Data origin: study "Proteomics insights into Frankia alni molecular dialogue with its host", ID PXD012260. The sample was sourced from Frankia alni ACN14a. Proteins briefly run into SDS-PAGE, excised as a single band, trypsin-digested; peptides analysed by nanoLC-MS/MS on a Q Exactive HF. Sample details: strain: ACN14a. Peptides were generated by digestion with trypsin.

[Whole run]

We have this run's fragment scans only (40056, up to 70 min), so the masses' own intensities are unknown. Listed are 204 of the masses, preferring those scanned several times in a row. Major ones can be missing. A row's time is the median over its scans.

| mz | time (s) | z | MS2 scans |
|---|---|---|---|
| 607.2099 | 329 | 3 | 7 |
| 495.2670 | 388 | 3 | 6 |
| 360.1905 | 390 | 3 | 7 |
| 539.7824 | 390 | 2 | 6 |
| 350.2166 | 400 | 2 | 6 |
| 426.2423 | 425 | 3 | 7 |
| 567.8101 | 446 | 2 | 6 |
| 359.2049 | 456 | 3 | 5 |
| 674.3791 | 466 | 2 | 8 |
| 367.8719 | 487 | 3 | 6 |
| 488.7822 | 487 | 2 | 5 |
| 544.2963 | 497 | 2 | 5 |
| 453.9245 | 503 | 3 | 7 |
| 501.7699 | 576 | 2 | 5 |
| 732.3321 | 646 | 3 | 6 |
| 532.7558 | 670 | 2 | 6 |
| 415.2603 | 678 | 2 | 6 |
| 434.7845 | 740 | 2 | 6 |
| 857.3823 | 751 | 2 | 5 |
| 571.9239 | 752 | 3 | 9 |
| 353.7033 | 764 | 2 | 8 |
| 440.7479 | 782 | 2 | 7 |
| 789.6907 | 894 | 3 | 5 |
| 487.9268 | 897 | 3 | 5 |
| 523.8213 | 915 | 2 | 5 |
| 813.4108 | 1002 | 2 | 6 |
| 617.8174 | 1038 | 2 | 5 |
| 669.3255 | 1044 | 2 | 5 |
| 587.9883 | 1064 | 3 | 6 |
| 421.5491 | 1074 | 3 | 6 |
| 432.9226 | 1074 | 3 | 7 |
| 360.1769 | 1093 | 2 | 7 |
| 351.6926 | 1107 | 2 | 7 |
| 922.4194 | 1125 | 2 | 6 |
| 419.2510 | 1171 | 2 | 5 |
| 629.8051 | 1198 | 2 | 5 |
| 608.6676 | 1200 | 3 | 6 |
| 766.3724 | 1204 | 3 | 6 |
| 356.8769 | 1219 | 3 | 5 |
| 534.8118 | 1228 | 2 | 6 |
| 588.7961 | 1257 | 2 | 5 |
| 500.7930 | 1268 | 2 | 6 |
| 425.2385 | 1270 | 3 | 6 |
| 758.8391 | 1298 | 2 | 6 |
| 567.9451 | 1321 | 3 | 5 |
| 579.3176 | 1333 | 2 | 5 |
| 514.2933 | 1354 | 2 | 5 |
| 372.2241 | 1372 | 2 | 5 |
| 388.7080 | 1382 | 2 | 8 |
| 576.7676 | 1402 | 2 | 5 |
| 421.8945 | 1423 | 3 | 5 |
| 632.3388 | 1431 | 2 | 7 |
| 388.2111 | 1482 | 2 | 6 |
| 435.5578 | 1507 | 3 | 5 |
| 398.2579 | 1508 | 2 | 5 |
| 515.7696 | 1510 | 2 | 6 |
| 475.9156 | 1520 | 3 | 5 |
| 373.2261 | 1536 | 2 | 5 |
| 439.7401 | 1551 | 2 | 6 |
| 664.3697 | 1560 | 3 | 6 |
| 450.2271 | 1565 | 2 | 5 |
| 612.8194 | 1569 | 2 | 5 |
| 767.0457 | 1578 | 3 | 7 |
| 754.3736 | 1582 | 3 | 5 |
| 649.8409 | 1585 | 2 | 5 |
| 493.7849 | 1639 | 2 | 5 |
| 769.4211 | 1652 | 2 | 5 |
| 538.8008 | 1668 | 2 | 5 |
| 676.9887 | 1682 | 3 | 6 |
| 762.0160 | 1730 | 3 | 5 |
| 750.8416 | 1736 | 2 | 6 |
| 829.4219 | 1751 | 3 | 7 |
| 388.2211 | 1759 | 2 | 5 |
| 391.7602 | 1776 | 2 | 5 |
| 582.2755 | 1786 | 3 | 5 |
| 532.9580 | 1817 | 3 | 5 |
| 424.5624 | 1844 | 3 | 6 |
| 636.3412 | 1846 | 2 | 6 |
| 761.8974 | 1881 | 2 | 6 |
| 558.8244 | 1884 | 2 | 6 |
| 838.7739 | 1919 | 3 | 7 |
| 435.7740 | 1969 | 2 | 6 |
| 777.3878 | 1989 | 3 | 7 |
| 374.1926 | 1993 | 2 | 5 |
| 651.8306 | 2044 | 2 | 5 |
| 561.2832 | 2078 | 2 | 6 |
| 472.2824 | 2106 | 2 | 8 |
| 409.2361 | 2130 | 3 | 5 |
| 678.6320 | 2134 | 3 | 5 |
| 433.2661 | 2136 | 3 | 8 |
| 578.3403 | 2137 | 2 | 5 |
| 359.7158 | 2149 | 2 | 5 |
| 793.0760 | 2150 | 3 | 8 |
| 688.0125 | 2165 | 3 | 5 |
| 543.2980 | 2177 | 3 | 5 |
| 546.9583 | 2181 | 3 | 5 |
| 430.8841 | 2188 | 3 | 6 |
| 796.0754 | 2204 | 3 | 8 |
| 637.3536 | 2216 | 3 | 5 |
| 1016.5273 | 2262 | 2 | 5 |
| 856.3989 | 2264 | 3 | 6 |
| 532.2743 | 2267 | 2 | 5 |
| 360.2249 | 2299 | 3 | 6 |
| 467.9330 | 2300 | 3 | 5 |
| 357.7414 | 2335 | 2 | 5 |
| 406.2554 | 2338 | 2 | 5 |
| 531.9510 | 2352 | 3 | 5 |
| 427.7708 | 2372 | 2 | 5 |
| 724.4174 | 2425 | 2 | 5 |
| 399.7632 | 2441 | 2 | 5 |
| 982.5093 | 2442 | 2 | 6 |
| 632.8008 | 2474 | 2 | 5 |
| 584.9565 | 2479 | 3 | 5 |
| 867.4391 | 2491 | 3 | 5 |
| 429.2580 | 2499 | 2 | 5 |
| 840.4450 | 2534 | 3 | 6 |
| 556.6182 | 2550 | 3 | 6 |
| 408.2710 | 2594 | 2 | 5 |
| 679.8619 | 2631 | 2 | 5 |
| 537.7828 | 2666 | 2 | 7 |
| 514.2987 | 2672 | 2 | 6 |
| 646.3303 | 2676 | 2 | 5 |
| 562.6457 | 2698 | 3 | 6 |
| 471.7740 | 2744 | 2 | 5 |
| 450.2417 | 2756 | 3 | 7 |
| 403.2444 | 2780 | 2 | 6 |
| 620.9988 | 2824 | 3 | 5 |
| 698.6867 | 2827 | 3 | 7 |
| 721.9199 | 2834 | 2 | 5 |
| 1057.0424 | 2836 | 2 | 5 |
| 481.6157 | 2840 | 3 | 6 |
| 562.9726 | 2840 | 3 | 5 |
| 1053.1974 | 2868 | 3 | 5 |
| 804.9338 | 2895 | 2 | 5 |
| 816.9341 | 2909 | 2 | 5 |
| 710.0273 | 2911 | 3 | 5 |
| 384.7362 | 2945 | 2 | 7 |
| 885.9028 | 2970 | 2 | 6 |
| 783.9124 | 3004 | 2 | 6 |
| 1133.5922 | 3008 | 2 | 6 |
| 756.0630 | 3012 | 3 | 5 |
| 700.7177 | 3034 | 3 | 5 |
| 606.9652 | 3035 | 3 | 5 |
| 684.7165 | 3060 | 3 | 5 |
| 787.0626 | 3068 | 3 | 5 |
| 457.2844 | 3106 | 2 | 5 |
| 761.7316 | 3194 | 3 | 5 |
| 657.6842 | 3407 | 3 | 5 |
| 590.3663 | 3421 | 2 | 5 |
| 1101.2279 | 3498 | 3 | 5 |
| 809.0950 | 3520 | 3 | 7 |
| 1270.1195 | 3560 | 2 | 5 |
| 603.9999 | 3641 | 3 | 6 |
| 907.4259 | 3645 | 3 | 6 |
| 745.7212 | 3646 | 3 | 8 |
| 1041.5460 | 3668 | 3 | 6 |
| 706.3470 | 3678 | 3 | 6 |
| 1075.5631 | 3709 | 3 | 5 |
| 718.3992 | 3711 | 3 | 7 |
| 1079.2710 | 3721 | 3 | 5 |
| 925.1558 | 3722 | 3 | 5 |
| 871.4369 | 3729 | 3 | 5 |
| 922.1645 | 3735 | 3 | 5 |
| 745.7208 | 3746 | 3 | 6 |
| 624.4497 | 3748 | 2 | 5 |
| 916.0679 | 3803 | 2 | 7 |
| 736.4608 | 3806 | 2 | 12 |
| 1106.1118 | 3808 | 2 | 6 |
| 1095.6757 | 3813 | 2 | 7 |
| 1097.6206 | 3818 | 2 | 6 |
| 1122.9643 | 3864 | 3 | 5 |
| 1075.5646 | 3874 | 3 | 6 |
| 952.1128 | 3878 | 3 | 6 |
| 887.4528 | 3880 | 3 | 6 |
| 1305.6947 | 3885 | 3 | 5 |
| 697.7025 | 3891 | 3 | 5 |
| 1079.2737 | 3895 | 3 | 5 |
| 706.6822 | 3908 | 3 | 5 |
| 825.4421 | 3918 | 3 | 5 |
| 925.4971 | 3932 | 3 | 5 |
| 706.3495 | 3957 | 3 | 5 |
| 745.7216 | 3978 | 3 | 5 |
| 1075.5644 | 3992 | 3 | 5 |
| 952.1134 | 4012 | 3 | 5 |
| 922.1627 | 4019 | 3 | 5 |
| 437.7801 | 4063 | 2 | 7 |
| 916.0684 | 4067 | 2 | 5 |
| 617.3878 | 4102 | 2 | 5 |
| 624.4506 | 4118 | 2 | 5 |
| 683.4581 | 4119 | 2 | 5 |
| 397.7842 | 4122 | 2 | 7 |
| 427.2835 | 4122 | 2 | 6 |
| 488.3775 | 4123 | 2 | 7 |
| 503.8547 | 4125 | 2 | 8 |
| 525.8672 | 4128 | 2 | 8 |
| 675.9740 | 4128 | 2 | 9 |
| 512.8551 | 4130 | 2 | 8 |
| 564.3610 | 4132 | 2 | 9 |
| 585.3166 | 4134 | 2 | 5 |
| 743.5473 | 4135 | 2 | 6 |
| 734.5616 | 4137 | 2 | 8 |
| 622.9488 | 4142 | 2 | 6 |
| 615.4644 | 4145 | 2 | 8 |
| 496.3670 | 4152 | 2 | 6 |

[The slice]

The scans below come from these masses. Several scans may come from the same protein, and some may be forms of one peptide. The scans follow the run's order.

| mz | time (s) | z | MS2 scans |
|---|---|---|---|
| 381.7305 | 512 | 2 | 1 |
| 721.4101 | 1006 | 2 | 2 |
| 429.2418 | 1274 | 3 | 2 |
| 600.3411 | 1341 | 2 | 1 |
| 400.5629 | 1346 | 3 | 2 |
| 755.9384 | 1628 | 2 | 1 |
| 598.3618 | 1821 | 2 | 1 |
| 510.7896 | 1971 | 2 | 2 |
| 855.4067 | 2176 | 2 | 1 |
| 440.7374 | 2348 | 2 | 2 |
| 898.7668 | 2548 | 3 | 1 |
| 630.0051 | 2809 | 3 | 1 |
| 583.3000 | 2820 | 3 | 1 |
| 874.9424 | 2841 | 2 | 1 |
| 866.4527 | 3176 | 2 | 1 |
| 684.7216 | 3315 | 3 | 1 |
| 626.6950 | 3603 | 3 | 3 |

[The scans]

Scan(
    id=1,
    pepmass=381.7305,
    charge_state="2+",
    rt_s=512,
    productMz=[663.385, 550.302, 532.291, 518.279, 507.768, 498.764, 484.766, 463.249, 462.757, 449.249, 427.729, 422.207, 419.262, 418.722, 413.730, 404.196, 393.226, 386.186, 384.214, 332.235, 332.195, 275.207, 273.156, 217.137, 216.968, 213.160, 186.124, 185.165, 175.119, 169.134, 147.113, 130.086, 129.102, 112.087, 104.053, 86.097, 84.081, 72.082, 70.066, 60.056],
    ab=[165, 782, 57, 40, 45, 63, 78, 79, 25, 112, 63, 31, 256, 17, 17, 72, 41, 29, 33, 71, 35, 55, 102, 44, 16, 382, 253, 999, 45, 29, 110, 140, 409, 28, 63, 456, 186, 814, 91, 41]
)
Matches:
#1 VLMSGKK | firm, 99%
Fragment ions: 147.113 y1; 275.207 y2; 419.262 y4; 550.302 y5; 663.385 y6; 332.195 y6^2; 213.160 b2; 129.102 y1-H2O; 130.086 y1-NH3; 532.291 y5-H2O; 185.165 a2; 186.124 int(GK); 273.156 int(SGK); 404.196 int(MSGK); 72.082 Imm-V; 84.081 Imm-K-NH3; 86.097 Imm-L/I; 104.053 Imm-M

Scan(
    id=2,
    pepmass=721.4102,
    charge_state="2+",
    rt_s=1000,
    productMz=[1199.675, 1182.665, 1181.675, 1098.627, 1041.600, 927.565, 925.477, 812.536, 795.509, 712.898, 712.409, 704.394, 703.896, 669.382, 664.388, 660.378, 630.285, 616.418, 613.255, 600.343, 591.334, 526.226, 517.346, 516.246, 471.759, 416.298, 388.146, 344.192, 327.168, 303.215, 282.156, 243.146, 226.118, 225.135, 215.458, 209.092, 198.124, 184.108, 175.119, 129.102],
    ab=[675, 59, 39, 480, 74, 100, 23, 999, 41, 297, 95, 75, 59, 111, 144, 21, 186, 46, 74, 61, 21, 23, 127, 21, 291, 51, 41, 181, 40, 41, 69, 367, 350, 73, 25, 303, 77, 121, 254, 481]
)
Matches:
#1 NKTGNDPVVTLKR | firm, 99%
Fragment ions: 175.119 y1; 303.215 y2; 416.298 y3; 517.346 y4; 616.418 y5; 812.536 y7; 927.565 y8; 1041.600 y9; 1098.627 y10; 1199.675 y11; 600.343 y11^2; 664.388 y12^2; 243.146 b2; 344.192 b3; 630.285 b6; 925.477 b9; 795.509 y7-NH3; 1181.675 y11-H2O; 591.334 y11-H2O^2; 225.135 b2-H2O; 226.118 b2-NH3; 327.168 b3-NH3; 613.255 b6-NH3; 712.409 precursor-H2O^2; 712.898 precursor-NH3^2; 388.146 int(TGND)

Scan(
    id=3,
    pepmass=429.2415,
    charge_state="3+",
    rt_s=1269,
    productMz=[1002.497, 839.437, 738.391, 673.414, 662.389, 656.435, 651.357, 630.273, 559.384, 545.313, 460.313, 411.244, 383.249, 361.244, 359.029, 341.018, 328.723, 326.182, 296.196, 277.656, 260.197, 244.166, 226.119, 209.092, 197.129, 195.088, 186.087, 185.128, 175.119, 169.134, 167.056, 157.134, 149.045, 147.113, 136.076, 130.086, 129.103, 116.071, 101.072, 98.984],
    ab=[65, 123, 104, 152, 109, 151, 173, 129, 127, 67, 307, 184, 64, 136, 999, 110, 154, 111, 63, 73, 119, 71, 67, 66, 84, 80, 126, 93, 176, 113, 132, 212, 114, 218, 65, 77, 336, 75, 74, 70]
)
Against scan 2, this peptide measures about 156.10 Da lighter. Shifted by that mass: scan 2's y2 to 147.113 (y1 here), y3 to 260.197 (y2 here), y4 to 361.244 (y3 here), y5 to 460.313 (y4 here), y7 to 656.435 (y6 here).
Matches:
#1 NKTGNDPVVTLK | firm, 99%
Fragment ions: 147.113 y1; 260.197 y2; 361.244 y3; 460.313 y4; 559.384 y5; 656.435 y6; 328.723 y6^2; 129.103 y1-H2O; 130.086 y1-NH3; 226.119 b2-NH3; 326.182 b3-H2O; 296.196 int(PVV)

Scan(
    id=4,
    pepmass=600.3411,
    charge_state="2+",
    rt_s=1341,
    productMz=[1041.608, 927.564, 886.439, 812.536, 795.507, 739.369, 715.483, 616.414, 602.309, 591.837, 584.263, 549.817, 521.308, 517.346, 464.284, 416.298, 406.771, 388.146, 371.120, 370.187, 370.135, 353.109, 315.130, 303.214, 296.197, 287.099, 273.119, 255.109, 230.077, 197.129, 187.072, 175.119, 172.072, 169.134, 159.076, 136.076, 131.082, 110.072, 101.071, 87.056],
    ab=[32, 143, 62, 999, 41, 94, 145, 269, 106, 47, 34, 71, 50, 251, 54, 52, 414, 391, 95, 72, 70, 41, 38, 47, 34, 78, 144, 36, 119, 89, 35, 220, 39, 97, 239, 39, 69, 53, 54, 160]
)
Relative to scan 2, the neutral mass is about 242.14 Da lighter. Recurring here: scan 2's y1, y2, y3, y4, y5, y7, y8 and y9. Moved by the same mass: that scan's b6 to 388.146 (b4 here).
Matches:
#1 TGNDPVVTLKR | firm, 99%
Fragment ions: 175.119 y1; 303.214 y2; 416.298 y3; 517.346 y4; 616.414 y5; 715.483 y6; 812.536 y7; 406.771 y7^2; 927.564 y8; 464.284 y8^2; 1041.608 y9; 521.308 y9^2; 549.817 y10^2; 159.076 b2; 273.119 b3; 388.146 b4; 584.263 b6; 795.507 y7-NH3; 255.109 b3-H2O; 370.135 b4-H2O; 371.120 b4-NH3; 131.082 a2; 169.134 int(PV-CO); 172.072 int(GN); 197.129 int(PV); 230.077 int(ND); 287.099 int(GND); 296.197 int(PVV); 87.056 Imm-N

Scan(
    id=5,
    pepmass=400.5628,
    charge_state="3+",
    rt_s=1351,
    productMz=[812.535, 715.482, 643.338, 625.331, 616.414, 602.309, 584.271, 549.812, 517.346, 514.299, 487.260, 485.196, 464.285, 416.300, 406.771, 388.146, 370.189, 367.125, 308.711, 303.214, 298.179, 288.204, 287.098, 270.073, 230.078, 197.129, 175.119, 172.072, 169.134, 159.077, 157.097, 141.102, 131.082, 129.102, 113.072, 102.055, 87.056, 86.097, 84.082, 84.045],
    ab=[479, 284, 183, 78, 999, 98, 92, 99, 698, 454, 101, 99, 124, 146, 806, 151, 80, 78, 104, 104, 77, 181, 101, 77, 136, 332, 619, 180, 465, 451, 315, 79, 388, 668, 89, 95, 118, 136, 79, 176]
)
The same neutral mass as scan 4, in a different charge state and at about the same time. Shared peaks include that scan's y3, y4, y5, y6, y7, y7^2, y8^2 and y10^2.
Matches:
#1 TGNDPVVTLKR | firm, 99%
Fragment ions: 175.119 y1; 303.214 y2; 416.300 y3; 517.346 y4; 616.414 y5; 308.711 y5^2; 715.482 y6; 812.535 y7; 406.771 y7^2; 464.285 y8^2; 549.812 y10^2; 159.077 b2; 388.146 b4; 485.196 b5; 584.271 b6; 131.082 a2; 169.134 int(PV-CO); 172.072 int(GN); 197.129 int(PV); 230.078 int(ND); 287.098 int(GND); 84.082 Imm-K-NH3; 86.097 Imm-L/I; 87.056 Imm-N

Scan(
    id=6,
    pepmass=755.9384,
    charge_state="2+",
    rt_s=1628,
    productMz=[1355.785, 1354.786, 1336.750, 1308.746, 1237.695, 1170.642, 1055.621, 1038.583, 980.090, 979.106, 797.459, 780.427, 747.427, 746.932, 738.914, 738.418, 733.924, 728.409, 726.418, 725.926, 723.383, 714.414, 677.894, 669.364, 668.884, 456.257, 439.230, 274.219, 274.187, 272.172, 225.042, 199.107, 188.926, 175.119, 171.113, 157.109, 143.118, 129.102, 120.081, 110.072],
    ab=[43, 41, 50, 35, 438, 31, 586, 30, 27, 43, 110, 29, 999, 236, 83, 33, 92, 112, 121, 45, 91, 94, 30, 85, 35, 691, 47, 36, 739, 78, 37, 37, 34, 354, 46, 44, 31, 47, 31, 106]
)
Matches:
#1 RALDNVKPTLEVR | firm, 99%
Fragment ions: 175.119 y1; 274.187 y2; 714.414 y6; 1055.621 y9; 1170.642 y10; 1354.786 y12; 677.894 y12^2; 456.257 b4; 669.364 b6; 797.459 b7; 1237.695 b11; 1336.750 b12; 668.884 b12^2; 157.109 y1-H2O; 1038.583 y9-NH3; 439.230 b4-NH3; 780.427 b7-NH3; 746.932 precursor-H2O^2; 747.427 precursor-NH3^2; 171.113 int(PT-CO); 199.107 int(PT); 1355.785 y12 13C

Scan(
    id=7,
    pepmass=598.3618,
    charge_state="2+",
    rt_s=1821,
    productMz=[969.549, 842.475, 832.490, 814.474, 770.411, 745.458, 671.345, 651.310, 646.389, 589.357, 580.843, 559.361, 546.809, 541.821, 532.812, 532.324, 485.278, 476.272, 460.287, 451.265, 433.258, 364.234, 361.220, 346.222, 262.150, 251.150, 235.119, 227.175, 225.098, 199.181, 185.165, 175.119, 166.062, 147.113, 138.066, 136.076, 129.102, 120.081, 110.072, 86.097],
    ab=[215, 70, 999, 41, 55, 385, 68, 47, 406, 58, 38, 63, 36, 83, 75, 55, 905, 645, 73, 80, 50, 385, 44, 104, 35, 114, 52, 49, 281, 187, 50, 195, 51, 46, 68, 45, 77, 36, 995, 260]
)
Matches:
#1 LLHSVSVVVSR | firm, 99%
Fragment ions: 175.119 y1; 262.150 y2; 361.220 y3; 460.287 y4; 559.361 y5; 646.389 y6; 745.458 y7; 832.490 y8; 969.549 y9; 485.278 y9^2; 541.821 y10^2; 227.175 b2; 364.234 b3; 451.265 b4; 814.474 y8-H2O; 476.272 y9-H2O^2; 532.812 y10-H2O^2; 346.222 b3-H2O; 433.258 b4-H2O; 532.324 b5-H2O; 199.181 a2; 589.357 precursor-H2O^2; 225.098 int(HS); 251.150 int(LH); 86.097 Imm-L/I; 110.072 Imm-H

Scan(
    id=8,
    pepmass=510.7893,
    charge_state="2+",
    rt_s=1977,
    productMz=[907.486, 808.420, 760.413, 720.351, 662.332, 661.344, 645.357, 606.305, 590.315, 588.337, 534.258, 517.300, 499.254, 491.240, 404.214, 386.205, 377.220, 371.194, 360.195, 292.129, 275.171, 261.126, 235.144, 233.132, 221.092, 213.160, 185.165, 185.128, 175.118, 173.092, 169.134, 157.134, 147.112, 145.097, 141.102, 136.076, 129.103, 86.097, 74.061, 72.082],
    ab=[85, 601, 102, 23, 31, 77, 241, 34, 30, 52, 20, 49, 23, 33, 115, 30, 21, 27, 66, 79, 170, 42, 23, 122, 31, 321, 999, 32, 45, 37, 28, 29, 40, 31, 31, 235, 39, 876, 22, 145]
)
Matches:
#1 IVYGALEGAK | firm, 99%
Fragment ions: 147.112 y1; 275.171 y3; 404.214 y4; 517.300 y5; 588.337 y6; 645.357 y7; 808.420 y8; 907.486 y9; 213.160 b2; 129.103 y1-H2O; 386.205 y4-H2O; 185.165 a2; 157.134 int(AL-CO); 185.128 int(AL); 221.092 int(YG); 292.129 int(YGA); 371.194 int(GALE); 72.082 Imm-V; 86.097 Imm-L/I; 136.076 Imm-Y

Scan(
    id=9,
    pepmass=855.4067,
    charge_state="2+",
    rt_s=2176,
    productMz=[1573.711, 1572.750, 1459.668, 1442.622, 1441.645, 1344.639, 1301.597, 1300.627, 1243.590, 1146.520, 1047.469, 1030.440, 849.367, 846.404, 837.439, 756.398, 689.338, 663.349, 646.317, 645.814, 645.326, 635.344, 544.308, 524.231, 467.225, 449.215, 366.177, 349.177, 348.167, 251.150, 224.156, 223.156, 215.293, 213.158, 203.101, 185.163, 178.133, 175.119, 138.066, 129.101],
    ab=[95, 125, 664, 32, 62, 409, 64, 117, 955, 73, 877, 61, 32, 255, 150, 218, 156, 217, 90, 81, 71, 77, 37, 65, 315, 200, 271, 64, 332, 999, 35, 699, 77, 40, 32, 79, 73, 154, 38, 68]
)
Matches:
#1 HLDTPVPTC(+57.02)PGWSSR | firm, 99%
Fragment ions: 175.119 y1; 689.338 y6; 849.367 y7; 1047.469 y9; 1243.590 y11; 1344.639 y12; 1459.668 y13; 1572.750 y14; 251.150 b2; 366.177 b3; 467.225 b4; 663.349 b6; 1030.440 y9-NH3; 1441.645 y13-H2O; 348.167 b3-H2O; 449.215 b4-H2O; 223.156 a2; 846.404 precursor-H2O^2

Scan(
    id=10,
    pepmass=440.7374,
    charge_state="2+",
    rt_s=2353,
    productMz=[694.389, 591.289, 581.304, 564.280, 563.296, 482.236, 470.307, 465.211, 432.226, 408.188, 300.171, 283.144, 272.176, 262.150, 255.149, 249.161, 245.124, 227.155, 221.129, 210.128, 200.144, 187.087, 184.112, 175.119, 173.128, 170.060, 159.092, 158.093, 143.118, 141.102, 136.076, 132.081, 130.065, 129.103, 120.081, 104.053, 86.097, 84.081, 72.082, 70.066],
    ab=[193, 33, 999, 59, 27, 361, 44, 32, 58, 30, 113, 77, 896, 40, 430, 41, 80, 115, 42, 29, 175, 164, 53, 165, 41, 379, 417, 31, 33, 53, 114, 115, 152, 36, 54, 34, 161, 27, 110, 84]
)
Matches:
#1 WIVGYSR | firm, 99%
Fragment ions: 175.119 y1; 262.150 y2; 482.236 y4; 581.304 y5; 694.389 y6; 300.171 b2; 158.093 y1-NH3; 245.124 y2-NH3; 408.188 y3-NH3; 465.211 y4-NH3; 563.296 y5-H2O; 564.280 y5-NH3; 272.176 a2; 432.226 precursor-NH3^2; 72.082 Imm-V; 86.097 Imm-L/I; 136.076 Imm-Y; 159.092 Imm-W

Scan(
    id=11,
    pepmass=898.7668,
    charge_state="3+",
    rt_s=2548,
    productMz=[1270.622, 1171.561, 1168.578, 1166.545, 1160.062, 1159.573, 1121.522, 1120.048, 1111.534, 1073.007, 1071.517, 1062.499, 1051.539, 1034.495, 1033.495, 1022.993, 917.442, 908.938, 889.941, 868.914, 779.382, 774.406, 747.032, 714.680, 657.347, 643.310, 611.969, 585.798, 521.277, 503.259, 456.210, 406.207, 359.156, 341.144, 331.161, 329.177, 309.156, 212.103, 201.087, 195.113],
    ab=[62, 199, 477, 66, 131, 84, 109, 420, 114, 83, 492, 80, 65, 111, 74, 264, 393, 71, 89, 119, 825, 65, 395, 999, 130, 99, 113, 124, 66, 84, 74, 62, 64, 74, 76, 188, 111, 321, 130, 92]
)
Matches:
#1 GTAEPPPPNPPAPADDEGLVDYYRR | good, 90%
Fragment ions: 657.347 y4; 329.177 y4^2; 521.277 y8^2; 585.798 y9^2; 643.310 y10^2; 868.914 y15^2; 917.442 y16^2; 1022.993 y18^2; 1071.517 y19^2; 1120.048 y20^2; 1168.578 y21^2; 359.156 b4; 456.210 b5; 908.938 y16-NH3^2; 1111.534 y20-NH3^2; 1159.573 y21-H2O^2; 1160.062 y21-NH3^2; 212.103 b3-H2O; 341.144 b4-H2O; 331.161 a4; 195.113 int(PP); 201.087 int(AE); 309.156 int(PPN); 406.207 int(PPPN); 503.259 int(PPPPN)

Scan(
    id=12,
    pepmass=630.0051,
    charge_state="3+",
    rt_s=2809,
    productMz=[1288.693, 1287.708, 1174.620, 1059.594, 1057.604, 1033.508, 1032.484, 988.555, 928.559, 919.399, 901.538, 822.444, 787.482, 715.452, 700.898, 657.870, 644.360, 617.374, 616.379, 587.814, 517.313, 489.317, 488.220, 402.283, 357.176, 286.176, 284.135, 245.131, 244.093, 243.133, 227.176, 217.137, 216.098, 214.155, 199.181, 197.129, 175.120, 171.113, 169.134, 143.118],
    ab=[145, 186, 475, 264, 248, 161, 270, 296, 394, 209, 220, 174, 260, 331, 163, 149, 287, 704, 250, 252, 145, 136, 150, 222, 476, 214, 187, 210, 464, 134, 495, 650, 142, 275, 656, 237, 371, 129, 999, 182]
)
Matches:
#1 LMNELIDASNGLGASVKR | firm, 99%
Fragment ions: 175.120 y1; 402.283 y3; 489.317 y4; 617.374 y6; 787.482 y8; 988.555 y10; 1059.594 y11; 1174.620 y12; 587.814 y12^2; 1287.708 y13; 644.360 y13^2; 700.898 y14^2; 822.444 y16^2; 245.131 b2; 488.220 b4; 217.137 a2; 143.118 int(GL-CO); 171.113 int(GL); 199.181 int(LI-CO); 216.098 int(GAS); 227.176 int(LI); 243.133 int(EL); 244.093 int(NE); 357.176 int(NEL)

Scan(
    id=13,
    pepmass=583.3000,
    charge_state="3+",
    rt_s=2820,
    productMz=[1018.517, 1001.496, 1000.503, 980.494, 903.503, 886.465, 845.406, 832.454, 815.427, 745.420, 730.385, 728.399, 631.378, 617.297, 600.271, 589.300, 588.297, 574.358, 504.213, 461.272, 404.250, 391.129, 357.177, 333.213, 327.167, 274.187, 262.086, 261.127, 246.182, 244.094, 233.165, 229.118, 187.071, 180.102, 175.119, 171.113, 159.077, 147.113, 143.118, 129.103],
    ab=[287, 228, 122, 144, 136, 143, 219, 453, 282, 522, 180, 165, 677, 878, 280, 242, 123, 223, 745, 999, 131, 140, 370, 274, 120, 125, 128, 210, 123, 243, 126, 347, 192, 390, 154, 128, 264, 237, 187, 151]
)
Matches:
#1 LM(+15.99)NELIDASNGLGASVK | firm, 99%
Fragment ions: 147.113 y1; 246.182 y2; 333.213 y3; 404.250 y4; 461.272 y5; 574.358 y6; 631.378 y7; 745.420 y8; 832.454 y9; 1018.517 y11; 261.127 b2; 504.213 b4; 617.297 b5; 730.385 b6; 845.406 b7; 129.103 y1-H2O; 728.399 y8-NH3; 815.427 y9-NH3; 886.465 y10-NH3; 1000.503 y11-H2O; 1001.496 y11-NH3; 600.271 b5-NH3; 589.300 a5; 143.118 int(GL-CO); 159.077 int(AS); 171.113 int(GL); 187.071 int(DA); 229.118 int(ID); 244.094 int(NE); 262.086 int(M(+15.99)N); 357.177 int(NEL); 391.129 int(M(+15.99)NE)

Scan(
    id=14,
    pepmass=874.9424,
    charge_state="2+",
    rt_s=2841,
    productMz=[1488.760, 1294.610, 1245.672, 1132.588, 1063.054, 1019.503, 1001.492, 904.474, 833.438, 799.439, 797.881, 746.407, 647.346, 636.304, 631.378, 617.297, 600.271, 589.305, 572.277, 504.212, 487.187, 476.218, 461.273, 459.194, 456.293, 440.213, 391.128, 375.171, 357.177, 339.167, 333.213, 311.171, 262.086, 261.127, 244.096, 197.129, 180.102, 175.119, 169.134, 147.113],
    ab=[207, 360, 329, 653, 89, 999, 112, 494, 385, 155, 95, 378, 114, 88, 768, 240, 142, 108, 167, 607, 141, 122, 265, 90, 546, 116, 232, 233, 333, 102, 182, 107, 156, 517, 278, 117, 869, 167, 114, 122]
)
Relative to scan 13, the neutral mass is about 0.99 Da heavier. The peaks in common include that scan's b2, b4, b5, y1, y3, y5 and y7. Shifted by that mass: that scan's y8 to 746.407, y9 to 833.438, y11 to 1019.503.
Matches:
#1 LM(+15.99)NELIDASN(+0.98)GLGASVK | firm, 99%
Fragment ions: 147.113 y1; 333.213 y3; 461.273 y5; 631.378 y7; 746.407 y8; 833.438 y9; 904.474 y10; 1019.503 y11; 1132.588 y12; 1245.672 y13; 1488.760 y15; 261.127 b2; 375.171 b3; 504.212 b4; 617.297 b5; 1001.492 y11-H2O; 197.129 b2-CH4SO; 311.171 b3-CH4SO; 440.213 b4-CH4SO; 487.187 b4-NH3; 600.271 b5-NH3; 476.218 a4; 589.305 a5; 244.096 int(NE); 262.086 int(M(+15.99)N); 339.167 int(NEL-H2O); 357.177 int(NEL); 391.128 int(M(+15.99)NE)

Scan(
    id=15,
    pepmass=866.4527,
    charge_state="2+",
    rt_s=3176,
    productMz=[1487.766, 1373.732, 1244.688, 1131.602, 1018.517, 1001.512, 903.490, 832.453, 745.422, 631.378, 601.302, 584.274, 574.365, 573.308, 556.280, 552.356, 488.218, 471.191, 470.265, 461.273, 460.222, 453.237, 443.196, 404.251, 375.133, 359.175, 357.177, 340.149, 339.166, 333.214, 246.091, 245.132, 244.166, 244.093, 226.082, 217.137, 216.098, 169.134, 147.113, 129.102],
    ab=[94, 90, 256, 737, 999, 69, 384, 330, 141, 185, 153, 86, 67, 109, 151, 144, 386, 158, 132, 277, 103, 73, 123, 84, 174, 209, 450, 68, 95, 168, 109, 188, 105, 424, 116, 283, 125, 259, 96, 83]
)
Against scan 13, the neutral mass is about 15.99 Da lighter. The peaks in common include that scan's y1, y3, y4, y5, y7, y8, y9 and y11. Moved by the same mass: that scan's b2 to 245.132, b4 to 488.218, b5 to 601.302.
Matches:
#1 LMNELIDASNGLGASVK | firm, 99%
Fragment ions: 147.113 y1; 333.214 y3; 404.251 y4; 461.273 y5; 631.378 y7; 745.422 y8; 832.453 y9; 903.490 y10; 1018.517 y11; 1131.602 y12; 1244.688 y13; 1373.732 y14; 1487.766 y15; 245.132 b2; 359.175 b3; 488.218 b4; 601.302 b5; 129.102 y1-H2O; 471.191 b4-NH3; 584.274 b5-NH3; 217.137 a2; 460.222 a4; 573.308 a5; 216.098 int(GAS); 226.082 int(NE-H2O); 244.093 int(NE); 246.091 int(MN); 339.166 int(NEL-H2O); 357.177 int(NEL); 375.133 int(MNE); 470.265 int(NELI)

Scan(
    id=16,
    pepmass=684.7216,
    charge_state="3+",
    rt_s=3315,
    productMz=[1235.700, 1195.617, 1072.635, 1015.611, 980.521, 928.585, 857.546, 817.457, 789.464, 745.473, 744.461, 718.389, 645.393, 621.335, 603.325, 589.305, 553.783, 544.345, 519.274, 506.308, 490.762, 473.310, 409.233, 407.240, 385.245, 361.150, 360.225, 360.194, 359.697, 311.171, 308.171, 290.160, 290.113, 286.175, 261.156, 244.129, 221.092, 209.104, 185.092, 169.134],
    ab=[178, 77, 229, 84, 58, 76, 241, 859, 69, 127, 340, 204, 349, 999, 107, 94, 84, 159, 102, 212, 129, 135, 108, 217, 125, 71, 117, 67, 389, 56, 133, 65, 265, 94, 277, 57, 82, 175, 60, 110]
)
Matches:
#1 HAVVVDPVYGSALVTALVNK | firm, 99%
Fragment ions: 261.156 y2; 360.225 y3; 473.310 y4; 544.345 y5; 645.393 y6; 744.461 y7; 857.546 y8; 928.585 y9; 1015.611 y10; 1072.635 y11; 1235.700 y12; 209.104 b2; 308.171 b3; 407.240 b4; 506.308 b5; 621.335 b6; 311.171 b6^2; 718.389 b7; 359.697 b7^2; 817.457 b8; 409.233 b8^2; 980.521 b9; 490.762 b9^2; 519.274 b10^2; 1195.617 b12; 244.129 y2-NH3; 290.160 b3-H2O; 603.325 b6-H2O; 553.783 b11-H2O^2; 589.305 b12-H2O^2; 789.464 a8; 221.092 int(YG); 286.175 int(TAL); 360.194 int(PVY); 385.245 int(ALVT)

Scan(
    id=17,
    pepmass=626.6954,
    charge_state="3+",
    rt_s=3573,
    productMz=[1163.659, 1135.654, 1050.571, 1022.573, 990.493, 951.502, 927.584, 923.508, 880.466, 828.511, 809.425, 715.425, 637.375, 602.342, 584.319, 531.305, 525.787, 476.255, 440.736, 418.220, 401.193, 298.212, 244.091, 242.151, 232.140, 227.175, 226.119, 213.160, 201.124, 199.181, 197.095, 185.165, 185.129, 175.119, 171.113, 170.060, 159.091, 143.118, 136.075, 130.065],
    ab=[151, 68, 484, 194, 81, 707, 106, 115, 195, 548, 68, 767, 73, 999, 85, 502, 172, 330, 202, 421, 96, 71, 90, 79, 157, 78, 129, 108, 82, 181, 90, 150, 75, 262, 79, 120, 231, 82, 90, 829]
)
Matches:
#1 GDAALRGPAAAVLLALWGR | firm, 99%
Fragment ions: 175.119 y1; 232.140 y2; 418.220 y3; 531.305 y4; 602.342 y5; 715.425 y6; 828.511 y7; 927.584 y8; 244.091 b3; 584.319 b6; 809.425 b9; 880.466 b10; 440.736 b10^2; 951.502 b11; 476.255 b11^2; 1050.571 b12; 525.787 b12^2; 1163.659 b13; 401.193 y3-NH3; 923.508 a11; 1022.573 a12; 1135.654 a13; 143.118 int(AV-CO); 171.113 int(AV); 185.129 int(AL); 185.165 int(VL-CO); 199.181 int(LL-CO); 213.160 int(VL); 226.119 int(GPA); 227.175 int(LL); 242.151 int(AAV); 298.212 int(LLA); 159.091 Imm-W

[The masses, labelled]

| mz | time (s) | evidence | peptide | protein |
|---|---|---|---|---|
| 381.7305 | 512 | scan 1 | VLMSGKK | rpsG |
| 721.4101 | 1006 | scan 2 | NKTGNDPVVTLKR | rpsG |
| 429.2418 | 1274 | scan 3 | NKTGNDPVVTLK | rpsG |
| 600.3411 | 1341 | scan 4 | TGNDPVVTLKR | rpsG |
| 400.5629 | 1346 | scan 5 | TGNDPVVTLKR | rpsG |
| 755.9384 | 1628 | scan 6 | RALDNVKPTLEVR | rpsG |
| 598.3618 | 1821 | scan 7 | LLHSVSVVVSR | Mycothiol-dependent maleylpyruvate isomerase metal-binding domain-containing protein (Q0RCK5) |
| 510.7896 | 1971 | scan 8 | IVYGALEGAK | rpsG |
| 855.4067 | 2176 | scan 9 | HLDTPVPTC(+57.02)PGWSSR | Mycothiol-dependent maleylpyruvate isomerase metal-binding domain-containing protein (Q0RCK5) |
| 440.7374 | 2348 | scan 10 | WIVGYSR | rpsG |
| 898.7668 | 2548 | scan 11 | GTAEPPPPNPPAPADDEGLVDYYRR | Mycothiol-dependent maleylpyruvate isomerase metal-binding domain-containing protein (Q0RCK5) |
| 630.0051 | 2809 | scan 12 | LMNELIDASNGLGASVKR | rpsG |
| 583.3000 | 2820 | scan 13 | LM(+15.99)NELIDASNGLGASVK | rpsG |
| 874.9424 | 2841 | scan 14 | LM(+15.99)NELIDASN(+0.98)GLGASVK | rpsG |
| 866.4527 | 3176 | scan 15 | LMNELIDASNGLGASVK | rpsG |
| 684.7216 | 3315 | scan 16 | HAVVVDPVYGSALVTALVNK | rpsG |
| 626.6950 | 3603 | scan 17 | GDAALRGPAAAVLLALWGR | Mycothiol-dependent maleylpyruvate isomerase metal-binding domain-containing protein (Q0RCK5) |

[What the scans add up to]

- Scans 1, 2, 3, 4, 5, 6, 8, 10, 12, 13, 14, 15 and 16: 10 peptides of Small ribosomal subunit protein uS7 (rpsG, Q0RRS5). These scans cover residues 10-36, 42-76, 103-109 and 120-137 of its 156 residues.
- Scans 7, 9, 11 and 17: 4 peptides of Mycothiol-dependent maleylpyruvate isomerase metal-binding domain-containing protein (FRAAL6196, Q0RCK5). These scans cover residues 21-35, 44-79 and 199-217 of its 241 residues.